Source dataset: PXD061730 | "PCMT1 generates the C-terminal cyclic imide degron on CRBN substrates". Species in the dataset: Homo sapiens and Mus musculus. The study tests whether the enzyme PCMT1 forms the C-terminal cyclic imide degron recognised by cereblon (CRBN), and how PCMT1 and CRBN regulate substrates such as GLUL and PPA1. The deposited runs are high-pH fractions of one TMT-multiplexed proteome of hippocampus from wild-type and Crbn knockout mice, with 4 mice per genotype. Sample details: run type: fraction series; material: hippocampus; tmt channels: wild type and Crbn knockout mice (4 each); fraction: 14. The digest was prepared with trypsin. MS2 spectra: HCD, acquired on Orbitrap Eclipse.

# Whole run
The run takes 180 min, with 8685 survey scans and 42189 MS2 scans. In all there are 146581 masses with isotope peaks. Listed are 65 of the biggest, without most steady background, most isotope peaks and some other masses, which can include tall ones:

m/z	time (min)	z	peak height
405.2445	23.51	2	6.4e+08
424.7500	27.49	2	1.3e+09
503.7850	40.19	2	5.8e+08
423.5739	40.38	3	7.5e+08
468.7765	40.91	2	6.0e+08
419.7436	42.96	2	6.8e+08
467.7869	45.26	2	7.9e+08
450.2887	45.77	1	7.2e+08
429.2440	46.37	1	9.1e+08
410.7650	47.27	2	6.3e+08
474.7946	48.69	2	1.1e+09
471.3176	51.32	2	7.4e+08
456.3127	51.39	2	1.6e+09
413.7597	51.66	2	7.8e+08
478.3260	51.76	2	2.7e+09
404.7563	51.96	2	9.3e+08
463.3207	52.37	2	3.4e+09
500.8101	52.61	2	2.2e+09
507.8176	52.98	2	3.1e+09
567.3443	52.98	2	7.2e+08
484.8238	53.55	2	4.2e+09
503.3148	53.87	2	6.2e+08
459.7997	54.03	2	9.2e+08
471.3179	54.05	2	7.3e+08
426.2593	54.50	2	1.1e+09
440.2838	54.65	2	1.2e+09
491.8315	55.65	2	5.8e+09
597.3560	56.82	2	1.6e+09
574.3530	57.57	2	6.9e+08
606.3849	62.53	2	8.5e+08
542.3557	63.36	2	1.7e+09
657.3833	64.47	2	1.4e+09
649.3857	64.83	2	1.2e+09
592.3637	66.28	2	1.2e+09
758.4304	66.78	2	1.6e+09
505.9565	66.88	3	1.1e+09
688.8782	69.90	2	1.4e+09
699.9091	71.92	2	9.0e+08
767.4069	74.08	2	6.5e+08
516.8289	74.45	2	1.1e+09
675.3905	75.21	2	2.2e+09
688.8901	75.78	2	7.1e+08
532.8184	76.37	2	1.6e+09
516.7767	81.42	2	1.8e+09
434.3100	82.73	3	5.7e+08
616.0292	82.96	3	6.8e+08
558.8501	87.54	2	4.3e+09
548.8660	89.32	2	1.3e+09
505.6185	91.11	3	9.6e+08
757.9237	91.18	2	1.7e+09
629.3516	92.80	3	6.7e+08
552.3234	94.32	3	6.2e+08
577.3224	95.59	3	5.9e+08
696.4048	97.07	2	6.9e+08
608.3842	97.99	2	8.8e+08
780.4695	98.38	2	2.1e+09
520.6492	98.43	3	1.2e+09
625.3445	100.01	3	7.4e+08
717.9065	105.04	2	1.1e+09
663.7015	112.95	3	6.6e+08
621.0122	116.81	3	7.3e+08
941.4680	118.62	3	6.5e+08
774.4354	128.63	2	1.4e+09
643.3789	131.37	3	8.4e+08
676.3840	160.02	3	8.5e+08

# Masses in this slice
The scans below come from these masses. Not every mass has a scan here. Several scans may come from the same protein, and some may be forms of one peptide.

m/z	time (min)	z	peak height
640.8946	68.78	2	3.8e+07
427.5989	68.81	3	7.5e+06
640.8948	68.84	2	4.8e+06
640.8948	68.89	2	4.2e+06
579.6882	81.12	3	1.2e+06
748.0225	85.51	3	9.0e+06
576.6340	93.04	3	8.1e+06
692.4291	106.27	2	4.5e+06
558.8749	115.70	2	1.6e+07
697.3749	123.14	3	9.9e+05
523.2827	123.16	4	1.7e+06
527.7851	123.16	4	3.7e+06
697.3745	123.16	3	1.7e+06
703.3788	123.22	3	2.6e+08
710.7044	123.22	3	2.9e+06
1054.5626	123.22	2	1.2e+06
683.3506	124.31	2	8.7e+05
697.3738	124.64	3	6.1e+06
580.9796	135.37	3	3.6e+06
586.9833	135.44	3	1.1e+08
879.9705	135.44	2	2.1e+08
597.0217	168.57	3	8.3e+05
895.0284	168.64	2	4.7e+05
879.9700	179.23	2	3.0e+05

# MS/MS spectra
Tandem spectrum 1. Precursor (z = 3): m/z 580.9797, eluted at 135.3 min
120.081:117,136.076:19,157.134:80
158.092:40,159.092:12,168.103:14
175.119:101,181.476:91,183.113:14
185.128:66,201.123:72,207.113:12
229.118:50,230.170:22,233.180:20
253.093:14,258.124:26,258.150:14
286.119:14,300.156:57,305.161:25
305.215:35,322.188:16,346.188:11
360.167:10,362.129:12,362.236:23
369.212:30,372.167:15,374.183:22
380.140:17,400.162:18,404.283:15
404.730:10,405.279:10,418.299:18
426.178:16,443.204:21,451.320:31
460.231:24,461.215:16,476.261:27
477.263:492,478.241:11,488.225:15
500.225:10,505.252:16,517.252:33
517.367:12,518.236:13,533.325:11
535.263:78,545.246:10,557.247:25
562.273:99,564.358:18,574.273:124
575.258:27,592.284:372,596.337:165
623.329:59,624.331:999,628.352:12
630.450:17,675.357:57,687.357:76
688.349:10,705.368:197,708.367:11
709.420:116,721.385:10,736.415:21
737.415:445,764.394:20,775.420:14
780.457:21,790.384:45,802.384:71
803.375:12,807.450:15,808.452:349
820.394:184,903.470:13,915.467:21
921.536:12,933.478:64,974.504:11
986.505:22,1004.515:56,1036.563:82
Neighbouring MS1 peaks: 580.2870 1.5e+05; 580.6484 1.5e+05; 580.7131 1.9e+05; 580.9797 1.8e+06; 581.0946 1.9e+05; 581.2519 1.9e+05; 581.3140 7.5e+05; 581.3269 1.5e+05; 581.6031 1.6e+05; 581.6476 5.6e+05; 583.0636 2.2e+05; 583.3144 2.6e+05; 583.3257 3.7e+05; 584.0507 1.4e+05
Interpreted peaks: imm(F) at 120.08 | int(IA-CO) at 157.13 | y1-NH3 at 158.09 | y1 at 175.12 | int(IA) at 185.13 | int(LD-CO) at 201.12 | int(LD) at 229.12 | int(ALD) at 300.16 | y2-NH3 at 305.16 | cleaved tag at 305.22 | y2 at 322.19 | b1 at 362.24 | y3-NH3 at 374.18 | y4-H2O at 460.23 | y4-NH3 at 461.22 | b2 at 477.26 | y4 at 478.24 | y5-H2O at 517.25 | y5-NH3 at 518.24 | y5 at 535.26 | y6-H2O at 574.27 | y6-NH3 at 575.26 | y6 at 592.28 | a3 at 596.34 | b3 at 624.33 | y7-H2O at 687.36 | y7 at 705.37 | a4 at 709.42 | b4 at 737.42 | a5 at 780.46 | y8-H2O at 802.38 | y8-NH3 at 803.38 | b5 at 808.45 | y8 at 820.39 | y9-H2O at 915.47 | b6 at 921.54 | y9 at 933.48 | y10-H2O at 986.51 | y10 at 1004.52 | b7 at 1036.56
Hits:
1. (tmtpro)-GDFIALDLGGSS(-h2o)FR [80%]
2. (tmtpro)-GDFIALDLGGS(-h2o)SFR [10%]
Source protein: Hexokinase-1 (Hk1, P17710)

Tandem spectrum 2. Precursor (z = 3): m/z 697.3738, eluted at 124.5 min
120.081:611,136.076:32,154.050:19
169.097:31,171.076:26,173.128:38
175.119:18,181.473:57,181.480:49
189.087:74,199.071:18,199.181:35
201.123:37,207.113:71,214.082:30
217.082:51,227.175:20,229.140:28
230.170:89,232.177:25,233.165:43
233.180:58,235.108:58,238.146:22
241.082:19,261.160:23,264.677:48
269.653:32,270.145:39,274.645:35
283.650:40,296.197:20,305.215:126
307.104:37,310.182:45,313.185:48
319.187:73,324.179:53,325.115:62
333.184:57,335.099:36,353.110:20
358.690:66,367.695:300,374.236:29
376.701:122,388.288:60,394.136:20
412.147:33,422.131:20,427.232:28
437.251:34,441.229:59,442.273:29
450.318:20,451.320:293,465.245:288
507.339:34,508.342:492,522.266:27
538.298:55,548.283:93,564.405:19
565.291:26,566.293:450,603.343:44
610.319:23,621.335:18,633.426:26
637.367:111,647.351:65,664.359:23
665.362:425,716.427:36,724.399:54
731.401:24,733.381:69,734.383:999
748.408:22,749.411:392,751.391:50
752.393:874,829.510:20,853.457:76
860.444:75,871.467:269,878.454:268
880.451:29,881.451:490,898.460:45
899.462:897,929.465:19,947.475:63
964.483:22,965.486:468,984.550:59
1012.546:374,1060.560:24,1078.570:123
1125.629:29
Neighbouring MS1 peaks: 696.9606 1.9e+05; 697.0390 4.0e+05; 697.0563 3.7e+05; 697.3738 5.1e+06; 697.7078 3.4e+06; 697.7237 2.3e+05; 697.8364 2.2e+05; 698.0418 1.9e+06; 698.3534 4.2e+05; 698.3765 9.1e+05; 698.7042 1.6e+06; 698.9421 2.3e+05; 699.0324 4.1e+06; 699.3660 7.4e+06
Interpreted peaks: imm(F) at 120.08 | int(TV-CO) at 173.13 | int(SE-CO) at 189.09 | int(SE-H2O) at 199.07 | int(LL-CO) at 199.18 | int(TV) at 201.12 | int(SF-CO) at 207.11 | int(SE) at 217.08 | int(LL) at 227.18 | int(FL-CO) at 233.17 | int(SF) at 235.11 | int(FL) at 261.16 | cleaved tag at 305.22 | a1 at 437.25 | y1 at 451.32 | b1 at 465.25 | y2 at 508.34 | a2 at 538.30 | b2-H2O at 548.28 | b2 at 566.29 | a3 at 637.37 | b3-H2O at 647.35 | b3 at 665.36 | a4 at 724.40 | y5-H2O at 731.40 | b4-H2O at 734.38 | y5 at 749.41 | b4 at 752.39 | y6-H2O at 860.44 | a5 at 871.47 | y6 at 878.45 | b5-H2O at 881.45 | b5 at 899.46 | y7-H2O at 947.48 | y7 at 965.49 | a6 at 984.55 | b6 at 1012.55 | y8-H2O at 1060.56 | y8 at 1078.57 | b7 at 1125.63
Hits:
1. (tmtpro)-C(cam)TVSFLLSEDGS(-h2o)GK(tmtpro) [45%]
2. (tmtpro)-C(cam)TVSFLLSED(-h2o)GSGK(tmtpro) [40%]
Source protein: Hexokinase-1 (Hk1, P17710)

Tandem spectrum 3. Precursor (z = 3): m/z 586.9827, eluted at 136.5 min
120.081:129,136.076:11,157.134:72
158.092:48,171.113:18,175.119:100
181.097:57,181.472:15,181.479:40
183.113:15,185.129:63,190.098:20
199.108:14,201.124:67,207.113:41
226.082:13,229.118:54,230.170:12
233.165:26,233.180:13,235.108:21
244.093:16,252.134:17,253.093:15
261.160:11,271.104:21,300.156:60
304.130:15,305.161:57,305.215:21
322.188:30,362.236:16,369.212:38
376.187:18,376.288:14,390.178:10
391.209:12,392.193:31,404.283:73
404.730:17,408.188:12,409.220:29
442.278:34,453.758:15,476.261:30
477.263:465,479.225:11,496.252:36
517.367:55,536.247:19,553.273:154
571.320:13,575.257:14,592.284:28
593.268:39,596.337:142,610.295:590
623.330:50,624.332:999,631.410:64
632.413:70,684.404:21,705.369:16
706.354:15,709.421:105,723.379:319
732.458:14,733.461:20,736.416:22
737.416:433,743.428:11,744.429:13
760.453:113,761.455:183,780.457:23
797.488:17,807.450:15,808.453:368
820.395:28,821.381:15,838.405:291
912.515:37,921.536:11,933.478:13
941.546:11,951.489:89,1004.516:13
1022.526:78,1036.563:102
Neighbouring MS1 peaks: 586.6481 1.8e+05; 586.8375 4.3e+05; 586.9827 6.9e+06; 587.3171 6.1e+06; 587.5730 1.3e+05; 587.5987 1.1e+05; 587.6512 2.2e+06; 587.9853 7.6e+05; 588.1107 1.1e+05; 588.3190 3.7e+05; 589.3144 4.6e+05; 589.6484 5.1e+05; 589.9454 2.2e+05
Interpreted peaks: imm(F) at 120.08 | int(IA-CO) at 157.13 | y1-NH3 at 158.09 | int(LG) at 171.11 | y1 at 175.12 | int(IA) at 185.13 | int(LD-CO) at 201.12 | int(SF-CO) at 207.11 | int(LD) at 229.12 | int(FI-CO) at 233.17 | int(SF) at 235.11 | int(FI) at 261.16 | int(ALD) at 300.16 | y2-NH3 at 305.16 | cleaved tag at 305.22 | y2 at 322.19 | b1 at 362.24 | int(DFI) at 376.19 | y3-H2O at 391.21 | y3-NH3 at 392.19 | y3 at 409.22 | b2 at 477.26 | y4-NH3 at 479.23 | y4 at 496.25 | y5-NH3 at 536.25 | y5 at 553.27 | y6-H2O at 592.28 | y6-NH3 at 593.27 | a3 at 596.34 | y6 at 610.30 | b3 at 624.33 | y7-H2O at 705.37 | y7-NH3 at 706.35 | a4 at 709.42 | y7 at 723.38 | b4 at 737.42 | a5 at 780.46 | b5 at 808.45 | y8-H2O at 820.40 | y8-NH3 at 821.38 | y8 at 838.41 | b6 at 921.54 | y9-H2O at 933.48 | y9 at 951.49 | y10-H2O at 1004.52 | y10 at 1022.53 | b7 at 1036.56
Hits:
1. (tmtpro)-GDFIALDLGGSSFR [99%]
Source protein: Hexokinase-1 (Hk1, P17710)

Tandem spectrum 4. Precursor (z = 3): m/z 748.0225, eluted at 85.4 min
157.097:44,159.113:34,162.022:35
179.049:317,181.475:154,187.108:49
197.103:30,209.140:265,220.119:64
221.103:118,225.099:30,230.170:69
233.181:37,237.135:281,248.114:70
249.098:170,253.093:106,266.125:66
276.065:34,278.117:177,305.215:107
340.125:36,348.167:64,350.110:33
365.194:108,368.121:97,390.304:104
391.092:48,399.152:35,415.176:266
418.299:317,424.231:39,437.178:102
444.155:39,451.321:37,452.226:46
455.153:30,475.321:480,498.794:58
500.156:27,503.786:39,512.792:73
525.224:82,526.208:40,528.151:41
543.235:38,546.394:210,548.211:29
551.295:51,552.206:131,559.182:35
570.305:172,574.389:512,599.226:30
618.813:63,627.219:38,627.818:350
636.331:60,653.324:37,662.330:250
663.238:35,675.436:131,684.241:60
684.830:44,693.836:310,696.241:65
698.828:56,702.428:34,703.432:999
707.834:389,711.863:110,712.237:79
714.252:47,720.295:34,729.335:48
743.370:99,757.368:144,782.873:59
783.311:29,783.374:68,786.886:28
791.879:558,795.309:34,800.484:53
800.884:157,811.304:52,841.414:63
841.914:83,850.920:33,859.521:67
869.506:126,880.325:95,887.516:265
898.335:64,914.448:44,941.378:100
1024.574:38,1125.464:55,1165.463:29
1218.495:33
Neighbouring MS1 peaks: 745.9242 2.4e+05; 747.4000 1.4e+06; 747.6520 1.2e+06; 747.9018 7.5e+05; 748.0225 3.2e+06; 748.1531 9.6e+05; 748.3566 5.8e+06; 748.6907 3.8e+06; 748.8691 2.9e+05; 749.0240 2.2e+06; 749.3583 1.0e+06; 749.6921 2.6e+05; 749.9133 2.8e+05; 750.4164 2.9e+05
Interpreted peaks: int(GV) at 157.10 | int(VS-CO) at 159.11 | y1 at 179.05 | int(VS) at 187.11 | int(SH-CO) at 197.10 | int(HV-CO) at 209.14 | int(SH) at 225.10 | int(HV) at 237.14 | int(HD) at 253.09 | int(QH) at 266.13 | int(DC(cam)) at 276.07 | y2 at 278.12 | cleaved tag at 305.22 | int(SHD) at 340.13 | int(VQH) at 365.19 | int(HDD) at 368.12 | a1 at 390.30 | int(DDC(cam)) at 391.09 | y3 at 415.18 | b1 at 418.30 | int(PSHD) at 437.18 | int(SVQH) at 452.23 | int(SHDD) at 455.15 | b2 at 475.32 | b7-H2O++ at 503.79 | b7++ at 512.79 | y4-H2O at 525.22 | y4-NH3 at 526.21 | int(HDDC(cam)) at 528.15 | y4 at 543.24 | a3 at 546.39 | int(PSHDD) at 552.21 | b8++ at 570.31 | b3 at 574.39 | b9-H2O++ at 618.81 | b9++ at 627.82 | a4 at 675.44 | b10-H2O++ at 698.83 | b4 at 703.43 | b10++ at 707.83 | int(PSHDDC(cam)) at 712.24 | y6 at 729.34 | b11++ at 757.37 | b12-H2O++ at 791.88 | b5 at 800.48 | b12++ at 800.88 | b13-H2O++ at 841.41 | b13-H2O++ M+1 at 841.91 | a6 at 859.52 | b6-H2O at 869.51 | b6 at 887.52 | b14++ at 914.45 | b7 at 1024.57 | y10 at 1218.50
Hits:
1. (tmtpro)-LGVEPSHDDC(cam)VSVQHVC(cam) [99%]
Source protein: Hexokinase-1 (Hk1, P17710)

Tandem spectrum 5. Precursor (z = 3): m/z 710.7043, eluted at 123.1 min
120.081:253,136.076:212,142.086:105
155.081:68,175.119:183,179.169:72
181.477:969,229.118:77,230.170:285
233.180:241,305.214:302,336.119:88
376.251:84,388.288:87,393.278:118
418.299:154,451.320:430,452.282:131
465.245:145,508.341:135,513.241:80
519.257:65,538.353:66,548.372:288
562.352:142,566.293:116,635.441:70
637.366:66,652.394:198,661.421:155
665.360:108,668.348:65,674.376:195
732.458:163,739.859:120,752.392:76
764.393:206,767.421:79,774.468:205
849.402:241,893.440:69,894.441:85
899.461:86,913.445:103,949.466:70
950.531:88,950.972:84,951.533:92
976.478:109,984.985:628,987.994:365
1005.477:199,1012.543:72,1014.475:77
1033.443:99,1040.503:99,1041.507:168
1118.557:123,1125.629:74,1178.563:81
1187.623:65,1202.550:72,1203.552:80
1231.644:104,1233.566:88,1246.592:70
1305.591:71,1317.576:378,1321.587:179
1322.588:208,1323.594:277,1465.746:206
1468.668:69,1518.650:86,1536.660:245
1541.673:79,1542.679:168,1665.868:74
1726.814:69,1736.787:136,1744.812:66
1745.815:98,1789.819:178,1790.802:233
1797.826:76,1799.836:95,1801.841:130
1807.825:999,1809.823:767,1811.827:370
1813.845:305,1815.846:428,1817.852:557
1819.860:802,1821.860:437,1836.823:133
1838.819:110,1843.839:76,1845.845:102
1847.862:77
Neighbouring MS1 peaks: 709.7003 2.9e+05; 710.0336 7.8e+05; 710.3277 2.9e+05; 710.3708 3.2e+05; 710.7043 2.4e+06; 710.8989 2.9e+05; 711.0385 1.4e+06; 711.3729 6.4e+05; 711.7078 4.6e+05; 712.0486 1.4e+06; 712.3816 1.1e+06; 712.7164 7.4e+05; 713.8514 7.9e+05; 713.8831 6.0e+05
Interpreted peaks: imm(F) at 120.08 | cleaved tag at 305.21 | y1 at 451.32 | b1 at 465.25 | y2 at 508.34 | b2 at 566.29 | a3 at 637.37 | y4 at 652.39 | b3 at 665.36 | b4 at 752.39 | y5 at 767.42 | b5 at 899.46 | y7 at 1005.48 | b6 at 1012.54 | y8 at 1118.56 | b7 at 1125.63 | y9 at 1231.64 | y11 at 1465.75 | y13 at 1665.87
Hits:
1. (tmtpro)-C(cam)TVSFLLSEDGSGK(tmtpro) and a sodium ion in place of a proton (+21.982 Da), position not fixed by the fragments [40%]
Source protein: Hexokinase-1 (Hk1, P17710), if the peptide is right

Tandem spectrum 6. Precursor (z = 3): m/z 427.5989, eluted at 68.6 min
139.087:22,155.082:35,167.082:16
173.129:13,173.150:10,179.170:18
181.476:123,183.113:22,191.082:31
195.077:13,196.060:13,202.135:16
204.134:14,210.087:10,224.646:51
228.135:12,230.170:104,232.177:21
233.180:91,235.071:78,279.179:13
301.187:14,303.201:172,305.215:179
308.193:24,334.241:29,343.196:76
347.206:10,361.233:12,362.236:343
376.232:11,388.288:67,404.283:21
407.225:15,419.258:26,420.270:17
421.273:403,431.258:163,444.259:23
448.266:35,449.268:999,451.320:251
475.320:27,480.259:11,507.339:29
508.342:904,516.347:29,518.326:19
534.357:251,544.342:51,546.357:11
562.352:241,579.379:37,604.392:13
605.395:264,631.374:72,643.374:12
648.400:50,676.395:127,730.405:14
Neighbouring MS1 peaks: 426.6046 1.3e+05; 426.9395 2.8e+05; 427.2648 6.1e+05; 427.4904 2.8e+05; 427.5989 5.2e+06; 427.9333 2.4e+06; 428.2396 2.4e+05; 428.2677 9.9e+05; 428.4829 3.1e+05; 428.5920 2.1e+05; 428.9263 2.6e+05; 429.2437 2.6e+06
Interpreted peaks: int(PG) at 155.08 | int(LN) at 228.14 | y3++ at 303.20 | cleaved tag at 305.22 | a1 at 334.24 | b1 at 362.24 | a2 at 421.27 | b2-H2O at 431.26 | b2 at 449.27 | y1 at 451.32 | y2 at 508.34 | a3 at 534.36 | b3-H2O at 544.34 | b3 at 562.35 | y3 at 605.40 | a4 at 648.40 | b4 at 676.40
Hits:
1. (tmtpro)-GSLNPGK(tmtpro) [95%]
Source protein: Hexokinase-1 (Hk1, P17710) (or a close relative)

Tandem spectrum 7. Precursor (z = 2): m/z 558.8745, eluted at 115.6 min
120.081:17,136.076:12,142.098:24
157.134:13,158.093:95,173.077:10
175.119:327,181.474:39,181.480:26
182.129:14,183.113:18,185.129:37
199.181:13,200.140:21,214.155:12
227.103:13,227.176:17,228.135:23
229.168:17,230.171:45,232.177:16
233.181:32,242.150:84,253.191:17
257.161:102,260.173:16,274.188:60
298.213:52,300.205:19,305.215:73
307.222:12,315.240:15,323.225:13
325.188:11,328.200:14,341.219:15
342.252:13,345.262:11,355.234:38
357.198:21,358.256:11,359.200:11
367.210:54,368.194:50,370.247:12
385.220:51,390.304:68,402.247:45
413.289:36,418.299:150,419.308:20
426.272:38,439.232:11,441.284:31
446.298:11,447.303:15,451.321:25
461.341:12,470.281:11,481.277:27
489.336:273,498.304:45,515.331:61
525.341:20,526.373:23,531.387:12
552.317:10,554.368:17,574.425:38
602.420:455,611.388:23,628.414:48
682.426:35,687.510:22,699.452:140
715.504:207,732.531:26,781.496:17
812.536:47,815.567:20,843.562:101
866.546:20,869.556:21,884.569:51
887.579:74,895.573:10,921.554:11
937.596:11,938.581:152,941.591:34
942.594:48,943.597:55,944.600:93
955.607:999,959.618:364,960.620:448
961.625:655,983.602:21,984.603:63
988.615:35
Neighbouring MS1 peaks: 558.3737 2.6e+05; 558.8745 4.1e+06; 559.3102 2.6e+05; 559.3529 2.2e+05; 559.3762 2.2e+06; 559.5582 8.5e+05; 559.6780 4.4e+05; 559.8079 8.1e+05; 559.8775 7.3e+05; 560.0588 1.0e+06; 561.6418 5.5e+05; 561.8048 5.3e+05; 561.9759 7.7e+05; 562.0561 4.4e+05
Interpreted peaks: y1-NH3 at 158.09 | y1 at 175.12 | y2-NH3 at 257.16 | y2 at 274.19 | int(ALL) at 298.21 | cleaved tag at 305.22 | int(LQV) at 341.22 | int(LLQ) at 355.23 | y3-NH3 at 385.22 | a1 at 390.30 | y3 at 402.25 | b1 at 418.30 | int(ALLQ) at 426.27 | a2 at 461.34 | b2 at 489.34 | y4-NH3 at 498.30 | y4 at 515.33 | a3 at 574.43 | b3 at 602.42 | y5-NH3 at 611.39 | y5 at 628.41 | y6-NH3 at 682.43 | a4 at 687.51 | y6 at 699.45 | b4 at 715.50 | a5 at 815.57 | b5 at 843.56
Hits:
1. (tmtpro)-LALLQVR [99%]
Source protein: Hexokinase-1 (Hk1, P17710) (or a close relative)

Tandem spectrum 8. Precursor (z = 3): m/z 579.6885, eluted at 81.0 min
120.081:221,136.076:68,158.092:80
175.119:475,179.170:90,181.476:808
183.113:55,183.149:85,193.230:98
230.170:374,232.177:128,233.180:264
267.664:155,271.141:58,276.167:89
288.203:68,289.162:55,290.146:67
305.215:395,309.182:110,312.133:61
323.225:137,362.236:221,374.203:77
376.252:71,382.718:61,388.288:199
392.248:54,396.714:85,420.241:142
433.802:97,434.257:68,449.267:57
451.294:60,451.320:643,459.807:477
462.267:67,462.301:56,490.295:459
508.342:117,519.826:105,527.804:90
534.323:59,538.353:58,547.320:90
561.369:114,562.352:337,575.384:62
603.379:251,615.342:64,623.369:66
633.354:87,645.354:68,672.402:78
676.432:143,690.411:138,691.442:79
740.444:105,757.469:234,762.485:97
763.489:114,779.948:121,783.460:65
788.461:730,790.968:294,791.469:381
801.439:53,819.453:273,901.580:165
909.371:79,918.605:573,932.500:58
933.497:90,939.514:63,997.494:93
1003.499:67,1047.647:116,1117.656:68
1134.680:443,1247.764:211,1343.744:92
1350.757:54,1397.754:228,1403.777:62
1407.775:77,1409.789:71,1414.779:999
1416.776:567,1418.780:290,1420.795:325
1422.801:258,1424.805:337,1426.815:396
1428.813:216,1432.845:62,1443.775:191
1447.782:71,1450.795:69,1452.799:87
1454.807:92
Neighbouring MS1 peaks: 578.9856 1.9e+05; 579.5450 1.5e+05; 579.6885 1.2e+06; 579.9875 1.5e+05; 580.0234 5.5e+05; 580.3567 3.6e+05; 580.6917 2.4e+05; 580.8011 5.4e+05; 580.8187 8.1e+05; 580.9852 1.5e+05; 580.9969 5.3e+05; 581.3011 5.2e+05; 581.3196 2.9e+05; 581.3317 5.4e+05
Interpreted peaks: y1-NH3 at 158.09 | y1 at 175.12 | y2 at 276.17 | cleaved tag at 305.22 | b1 at 362.24 | y5-NH3++ at 451.29 | y5++ at 459.81 | a2 at 462.30 | b2 at 490.30 | a3 at 575.38 | b3 at 603.38 | b4-H2O at 672.40 | b4 at 690.41 | y3-NH3 at 691.44 | b5-H2O at 801.44 | b5 at 819.45 | y5-NH3 at 901.58 | y5 at 918.61 | y6 at 1047.65 | y7-NH3 at 1117.66 | y7 at 1134.68 | y8 at 1247.76
Hits:
1. (tmtpro)-GQISEPLK(tmtpro)TR [99%]
Source protein: Hexokinase-1 (Hk1, P17710)

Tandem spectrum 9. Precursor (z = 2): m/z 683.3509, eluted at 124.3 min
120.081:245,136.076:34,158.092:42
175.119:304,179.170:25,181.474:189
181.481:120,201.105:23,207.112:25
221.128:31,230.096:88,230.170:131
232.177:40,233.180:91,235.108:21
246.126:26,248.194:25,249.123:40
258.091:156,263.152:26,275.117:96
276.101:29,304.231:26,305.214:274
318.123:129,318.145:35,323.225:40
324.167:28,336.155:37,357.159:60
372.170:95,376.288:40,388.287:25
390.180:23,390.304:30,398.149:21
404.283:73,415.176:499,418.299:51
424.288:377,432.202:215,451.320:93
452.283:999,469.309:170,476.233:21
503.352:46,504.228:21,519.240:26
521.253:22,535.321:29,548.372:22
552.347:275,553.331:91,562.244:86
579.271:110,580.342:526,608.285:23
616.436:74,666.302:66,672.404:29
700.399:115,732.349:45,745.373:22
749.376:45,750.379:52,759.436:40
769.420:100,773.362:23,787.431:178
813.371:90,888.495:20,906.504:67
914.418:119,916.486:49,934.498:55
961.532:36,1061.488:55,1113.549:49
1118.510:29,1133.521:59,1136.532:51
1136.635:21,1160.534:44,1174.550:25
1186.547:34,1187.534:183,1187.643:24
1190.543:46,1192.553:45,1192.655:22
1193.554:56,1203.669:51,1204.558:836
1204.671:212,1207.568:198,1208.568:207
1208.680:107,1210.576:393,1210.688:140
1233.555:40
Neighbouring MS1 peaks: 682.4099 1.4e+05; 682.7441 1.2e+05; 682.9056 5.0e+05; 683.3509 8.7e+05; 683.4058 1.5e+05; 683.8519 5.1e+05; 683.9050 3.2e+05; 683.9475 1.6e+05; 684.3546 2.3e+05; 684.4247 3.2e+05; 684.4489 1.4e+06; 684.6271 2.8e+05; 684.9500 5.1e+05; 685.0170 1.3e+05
Interpreted peaks: imm(F) at 120.08 | y1-NH3 at 158.09 | y1 at 175.12 | cleaved tag at 305.21 | y2-NH3 at 318.12 | int(TFS-H2O) at 318.15 | int(TFS) at 336.16 | y3-NH3 at 415.18 | a1 at 424.29 | y3 at 432.20 | b1 at 452.28 | b2-H2O at 535.32 | b2 at 553.33 | y4-NH3 at 562.24 | y4 at 579.27 | y5 at 666.30 | a3 at 672.40 | b3 at 700.40 | a4 at 759.44 | b4-H2O at 769.42 | b4 at 787.43 | y6 at 813.37 | a5 at 906.50 | y7 at 914.42 | b5-H2O at 916.49 | b5 at 934.50
Hits:
1. (tmtpro)-FTFSFPC(cam)R [99%]
Source protein: Hexokinase-1 (Hk1, P17710) (or a close relative)

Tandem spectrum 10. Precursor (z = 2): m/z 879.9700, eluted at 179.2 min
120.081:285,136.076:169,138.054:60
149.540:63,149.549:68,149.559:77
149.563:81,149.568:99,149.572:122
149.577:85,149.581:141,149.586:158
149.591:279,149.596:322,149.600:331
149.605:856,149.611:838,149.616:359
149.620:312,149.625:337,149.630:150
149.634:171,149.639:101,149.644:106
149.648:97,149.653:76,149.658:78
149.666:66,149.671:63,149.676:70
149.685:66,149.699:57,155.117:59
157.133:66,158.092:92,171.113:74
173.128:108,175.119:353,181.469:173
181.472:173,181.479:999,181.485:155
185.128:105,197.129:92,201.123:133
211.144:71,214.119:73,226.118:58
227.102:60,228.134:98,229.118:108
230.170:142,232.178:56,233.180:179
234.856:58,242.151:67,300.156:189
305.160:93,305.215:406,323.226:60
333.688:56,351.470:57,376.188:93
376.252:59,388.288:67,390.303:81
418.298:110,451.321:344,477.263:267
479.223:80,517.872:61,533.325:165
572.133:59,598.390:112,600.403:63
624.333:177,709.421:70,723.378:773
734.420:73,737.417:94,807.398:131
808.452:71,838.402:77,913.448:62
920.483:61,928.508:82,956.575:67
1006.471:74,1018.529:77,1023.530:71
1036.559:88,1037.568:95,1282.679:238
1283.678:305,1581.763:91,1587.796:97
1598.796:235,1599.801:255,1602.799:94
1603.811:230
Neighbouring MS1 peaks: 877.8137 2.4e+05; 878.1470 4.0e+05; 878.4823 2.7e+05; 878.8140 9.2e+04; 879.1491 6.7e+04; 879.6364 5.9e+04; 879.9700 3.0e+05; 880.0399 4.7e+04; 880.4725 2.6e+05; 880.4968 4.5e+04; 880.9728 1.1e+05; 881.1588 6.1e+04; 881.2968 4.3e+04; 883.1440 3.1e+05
The same neutral mass as scan 3, at another charge, but 43 min later. The peaks in common include scan 3's b2, b3, b4, b5, b7, y1, y7 and y8.
Interpreted peaks: imm(F) at 120.08 | y1-NH3 at 158.09 | y1 at 175.12 | y2-NH3 at 305.16 | cleaved tag at 305.22 | b2 at 477.26 | y4-NH3 at 479.22 | b3 at 624.33 | a4 at 709.42 | y7 at 723.38 | b4 at 737.42 | b5 at 808.45 | y8 at 838.40 | b7 at 1036.56 | b7 M+1 at 1037.57 | y12 at 1282.68 | y12 M+1 at 1283.68
Hits:
1. (tmtpro)-GDFIALDLGGSSFR [99%]
Source protein: Hexokinase-1 (Hk1, P17710)

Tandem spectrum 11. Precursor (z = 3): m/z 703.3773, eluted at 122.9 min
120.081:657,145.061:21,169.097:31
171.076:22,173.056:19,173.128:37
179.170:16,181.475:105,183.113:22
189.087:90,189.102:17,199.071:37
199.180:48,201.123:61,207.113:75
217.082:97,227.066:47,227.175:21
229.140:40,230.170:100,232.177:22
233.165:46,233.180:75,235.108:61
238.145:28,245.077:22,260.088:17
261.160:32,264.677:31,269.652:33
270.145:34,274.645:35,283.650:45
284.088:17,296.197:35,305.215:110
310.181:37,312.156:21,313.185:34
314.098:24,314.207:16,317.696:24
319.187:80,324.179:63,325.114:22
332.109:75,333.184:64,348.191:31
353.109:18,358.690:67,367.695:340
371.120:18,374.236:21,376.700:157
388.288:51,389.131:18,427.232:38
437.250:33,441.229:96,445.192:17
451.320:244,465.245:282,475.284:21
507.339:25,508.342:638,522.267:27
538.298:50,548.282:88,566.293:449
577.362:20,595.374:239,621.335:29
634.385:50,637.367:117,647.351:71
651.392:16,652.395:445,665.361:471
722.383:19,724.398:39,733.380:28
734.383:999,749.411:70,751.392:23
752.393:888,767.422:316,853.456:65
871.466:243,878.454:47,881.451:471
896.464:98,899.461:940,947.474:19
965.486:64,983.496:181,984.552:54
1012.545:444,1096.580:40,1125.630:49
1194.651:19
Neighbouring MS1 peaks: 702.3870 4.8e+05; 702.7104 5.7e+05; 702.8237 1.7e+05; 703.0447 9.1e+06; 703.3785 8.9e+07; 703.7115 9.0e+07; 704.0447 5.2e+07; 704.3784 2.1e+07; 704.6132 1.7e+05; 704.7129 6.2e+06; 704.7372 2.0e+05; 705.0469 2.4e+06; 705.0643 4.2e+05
Interpreted peaks: imm(F) at 120.08 | int(GS) at 145.06 | int(DG) at 173.06 | int(TV-CO) at 173.13 | int(TV-H2O) at 183.11 | int(SE-CO) at 189.09 | int(SE-H2O) at 199.07 | int(LL-CO) at 199.18 | int(TV) at 201.12 | int(SF-CO) at 207.11 | int(SE) at 217.08 | int(ED-H2O) at 227.07 | int(LL) at 227.18 | int(FL-CO) at 233.17 | int(SF) at 235.11 | int(ED) at 245.08 | int(DGS) at 260.09 | int(FL) at 261.16 | int(LLS-H2O) at 296.20 | cleaved tag at 305.22 | int(SED-H2O) at 314.10 | int(LLS) at 314.21 | y4-H2O++ at 317.70 | int(SED) at 332.11 | int(SFL) at 348.19 | int(SEDG) at 389.13 | a1 at 437.25 | int(LSED) at 445.19 | y1 at 451.32 | b1 at 465.25 | y2 at 508.34 | a2 at 538.30 | b2-H2O at 548.28 | b2 at 566.29 | y3-H2O at 577.36 | y3 at 595.37 | y4-H2O at 634.39 | a3 at 637.37 | b3-H2O at 647.35 | y4 at 652.40 | b3 at 665.36 | y11++ at 722.38 | a4 at 724.40 | b4-H2O at 734.38 | y5-H2O at 749.41 | b4 at 752.39 | y5 at 767.42 | a5 at 871.47 | y6-H2O at 878.45 | b5-H2O at 881.45 | y6 at 896.46 | b5 at 899.46 | y7-H2O at 965.49 | y7 at 983.50 | a6 at 984.55 | b6 at 1012.55 | y8 at 1096.58 | b7 at 1125.63 | b8-H2O at 1194.65
Hits:
1. (tmtpro)-C(cam)TVSFLLSEDGSGK(tmtpro) [99%]
Source protein: Hexokinase-1 (Hk1, P17710)

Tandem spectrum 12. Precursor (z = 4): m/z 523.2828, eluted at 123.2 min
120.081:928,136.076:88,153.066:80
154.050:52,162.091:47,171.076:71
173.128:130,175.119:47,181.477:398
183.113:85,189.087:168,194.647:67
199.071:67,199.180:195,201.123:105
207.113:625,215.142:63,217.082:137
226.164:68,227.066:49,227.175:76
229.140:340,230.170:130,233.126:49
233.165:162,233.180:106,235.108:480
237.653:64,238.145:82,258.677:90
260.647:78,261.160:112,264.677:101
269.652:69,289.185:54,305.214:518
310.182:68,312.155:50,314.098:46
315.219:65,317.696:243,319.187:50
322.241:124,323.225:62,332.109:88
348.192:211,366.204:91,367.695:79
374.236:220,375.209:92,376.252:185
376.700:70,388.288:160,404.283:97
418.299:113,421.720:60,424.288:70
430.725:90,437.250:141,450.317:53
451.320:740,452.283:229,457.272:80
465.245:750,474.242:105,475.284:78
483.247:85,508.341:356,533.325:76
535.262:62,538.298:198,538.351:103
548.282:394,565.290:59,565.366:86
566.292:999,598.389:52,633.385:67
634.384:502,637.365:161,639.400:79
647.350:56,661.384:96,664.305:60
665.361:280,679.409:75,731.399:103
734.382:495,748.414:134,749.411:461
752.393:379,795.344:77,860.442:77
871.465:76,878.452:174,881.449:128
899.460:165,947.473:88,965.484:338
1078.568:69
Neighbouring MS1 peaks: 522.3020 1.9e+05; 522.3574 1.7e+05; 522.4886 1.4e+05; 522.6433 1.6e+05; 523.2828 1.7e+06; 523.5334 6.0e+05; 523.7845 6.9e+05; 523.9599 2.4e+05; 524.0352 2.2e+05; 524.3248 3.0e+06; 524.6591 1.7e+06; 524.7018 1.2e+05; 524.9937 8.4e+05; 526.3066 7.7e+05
Compared with scan 11, this peptide measures about 18.01 Da lighter. Recurring here: that scan's b1, b2, b3, b4, b5, y1 and y2. Shifted by that mass: that scan's y4 to 634.38, y5 to 749.41, y6 to 878.45, y7 to 965.48, y8 to 1078.57.
Interpreted peaks: imm(F) at 120.08 | int(TV-CO) at 173.13 | int(TV-H2O) at 183.11 | int(SE-CO) at 189.09 | int(SE-H2O) at 199.07 | int(LL-CO) at 199.18 | int(TV) at 201.12 | int(SF-CO) at 207.11 | int(SE) at 217.08 | y1++ at 226.16 | int(LL) at 227.18 | int(FL-CO) at 233.17 | int(SF) at 235.11 | int(FL) at 261.16 | y3++ at 289.19 | cleaved tag at 305.21 | int(SED-H2O) at 314.10 | y4++ at 317.70 | int(SED) at 332.11 | int(SFL) at 348.19 | y5-H2O++ at 366.20 | y5++ at 375.21 | y6-H2O++ at 430.73 | a1 at 437.25 | y1 at 451.32 | b1 at 465.25 | y7-H2O++ at 474.24 | y7++ at 483.25 | y2 at 508.34 | a2 at 538.30 | b2-H2O at 548.28 | b2 at 566.29 | y4 at 634.38 | a3 at 637.37 | b3-H2O at 647.35 | b3 at 665.36 | y5-H2O at 731.40 | b4-H2O at 734.38 | y5 at 749.41 | b4 at 752.39 | y6-H2O at 860.44 | a5 at 871.47 | y6 at 878.45 | b5-H2O at 881.45 | b5 at 899.46 | y7-H2O at 947.47 | y7 at 965.48 | y8 at 1078.57
Hits:
1. (tmtpro)-C(cam)TVSFLLSEDGS(-h2o)GK(tmtpro) [90%]
Source protein: Hexokinase-1 (Hk1, P17710)

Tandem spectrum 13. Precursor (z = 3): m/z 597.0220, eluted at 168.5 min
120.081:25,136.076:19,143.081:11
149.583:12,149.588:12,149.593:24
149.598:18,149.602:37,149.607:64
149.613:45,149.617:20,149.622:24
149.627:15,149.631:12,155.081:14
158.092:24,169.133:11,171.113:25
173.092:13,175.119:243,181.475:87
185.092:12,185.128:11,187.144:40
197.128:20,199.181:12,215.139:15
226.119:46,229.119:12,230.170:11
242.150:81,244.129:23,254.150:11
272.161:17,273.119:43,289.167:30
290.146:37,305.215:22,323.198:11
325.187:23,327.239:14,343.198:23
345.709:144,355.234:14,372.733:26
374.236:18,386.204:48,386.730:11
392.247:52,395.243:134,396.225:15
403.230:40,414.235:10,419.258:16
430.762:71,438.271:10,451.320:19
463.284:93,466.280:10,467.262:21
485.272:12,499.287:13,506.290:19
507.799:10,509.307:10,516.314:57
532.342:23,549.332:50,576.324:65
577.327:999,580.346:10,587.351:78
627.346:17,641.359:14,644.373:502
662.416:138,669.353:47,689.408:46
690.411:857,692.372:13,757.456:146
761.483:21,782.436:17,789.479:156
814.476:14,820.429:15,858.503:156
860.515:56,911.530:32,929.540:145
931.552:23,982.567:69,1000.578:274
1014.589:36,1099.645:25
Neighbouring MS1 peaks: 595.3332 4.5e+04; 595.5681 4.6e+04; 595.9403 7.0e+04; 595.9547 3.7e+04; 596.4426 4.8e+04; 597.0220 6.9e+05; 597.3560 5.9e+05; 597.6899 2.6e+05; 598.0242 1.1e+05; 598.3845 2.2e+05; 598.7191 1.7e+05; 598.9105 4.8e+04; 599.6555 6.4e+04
Interpreted peaks: int(AA) at 143.08 | int(AT-H2O) at 155.08 | y1-NH3 at 158.09 | int(VA) at 171.11 | int(AT) at 173.09 | y1 at 175.12 | int(AI) at 185.13 | int(TL-CO) at 187.14 | int(TL-H2O) at 197.13 | int(TL) at 215.14 | int(AAT-H2O) at 226.12 | int(LN(deam)) at 229.12 | int(VAA) at 242.15 | int(AAT) at 244.13 | int(TLG-H2O) at 254.15 | int(TLG) at 272.16 | y2-NH3 at 273.12 | y2 at 290.15 | cleaved tag at 305.22 | int(VAAT) at 343.20 | int(LVAA) at 355.23 | y3-NH3 at 386.20 | b1 at 392.25 | y3 at 403.23 | b2 at 463.28 | y4-NH3 at 499.29 | y4 at 516.31 | a3 at 549.33 | b3 at 577.33 | y5 at 587.35 | y6-NH3 at 627.35 | y6 at 644.37 | a4 at 662.42 | b4 at 690.41 | y7 at 757.46 | a5 at 761.48 | b5 at 789.48 | y8 at 858.50 | b6 at 860.52 | y9-H2O at 911.53 | y9 at 929.54 | b7 at 931.55 | y10-H2O at 982.57 | y10 at 1000.58 | b8-H2O at 1014.59 | y11 at 1099.65
Hits:
1. (tmtpro)-SANLVAATLGAILN(deam)R [99%]
Source protein: Hexokinase-1 (Hk1, P17710)

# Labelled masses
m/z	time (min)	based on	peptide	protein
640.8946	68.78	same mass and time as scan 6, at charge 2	(tmtpro)-GSLNPGK(tmtpro)	Hk1 (or a close relative)
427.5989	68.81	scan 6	(tmtpro)-GSLNPGK(tmtpro)	Hk1 (or a close relative)
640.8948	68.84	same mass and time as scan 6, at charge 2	(tmtpro)-GSLNPGK(tmtpro)	Hk1 (or a close relative)
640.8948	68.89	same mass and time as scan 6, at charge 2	(tmtpro)-GSLNPGK(tmtpro)	Hk1 (or a close relative)
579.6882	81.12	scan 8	(tmtpro)-GQISEPLK(tmtpro)TR	Hk1
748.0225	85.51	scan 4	(tmtpro)-LGVEPSHDDC(cam)VSVQHVC(cam)	Hk1
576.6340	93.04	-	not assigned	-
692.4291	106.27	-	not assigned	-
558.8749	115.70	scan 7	(tmtpro)-LALLQVR	Hk1 (or a close relative)
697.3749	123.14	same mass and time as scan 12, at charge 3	(tmtpro)-C(cam)TVSFLLSEDGS(-h2o)GK(tmtpro)	Hk1
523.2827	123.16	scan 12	(tmtpro)-C(cam)TVSFLLSEDGS(-h2o)GK(tmtpro)	Hk1
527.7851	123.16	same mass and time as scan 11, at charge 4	(tmtpro)-C(cam)TVSFLLSEDGSGK(tmtpro)	Hk1
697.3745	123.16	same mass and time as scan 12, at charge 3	(tmtpro)-C(cam)TVSFLLSEDGS(-h2o)GK(tmtpro)	Hk1
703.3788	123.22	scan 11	(tmtpro)-C(cam)TVSFLLSEDGSGK(tmtpro)	Hk1
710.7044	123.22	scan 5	(tmtpro)-C(cam)TVSFLLSEDGSGK(tmtpro) with a sodium ion in place of a proton (+21.982 Da); the site is not settled (only a guess)	Hk1, if the peptide is right
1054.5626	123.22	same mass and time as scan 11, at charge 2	(tmtpro)-C(cam)TVSFLLSEDGSGK(tmtpro)	Hk1
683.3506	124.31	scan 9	(tmtpro)-FTFSFPC(cam)R	Hk1 (or a close relative)
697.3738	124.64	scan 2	(tmtpro)-C(cam)TVSFLLSEDGS(-h2o)GK(tmtpro) (site uncertain)	Hk1
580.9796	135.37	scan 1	(tmtpro)-GDFIALDLGGSS(-h2o)FR (site uncertain)	Hk1
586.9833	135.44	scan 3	(tmtpro)-GDFIALDLGGSSFR	Hk1
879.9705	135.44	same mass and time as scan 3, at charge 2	(tmtpro)-GDFIALDLGGSSFR	Hk1
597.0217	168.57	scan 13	(tmtpro)-SANLVAATLGAILN(deam)R	Hk1
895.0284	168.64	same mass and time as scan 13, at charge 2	(tmtpro)-SANLVAATLGAILN(deam)R	Hk1
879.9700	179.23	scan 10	(tmtpro)-GDFIALDLGGSSFR	Hk1

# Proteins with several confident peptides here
- Scans 1, 2, 3, 4, 6, 7, 8, 9, 10, 11, 12 and 13: 8 peptides of Hexokinase-1 (Hk1, P17710). These scans cover residues 134-147, 208-215, 340-346, 415-431, 438-452, 826-835, 851-857 and 942-955 of its 974 residues. 3 of the peptides could also come from a close relative. Scan 5 may belong here too.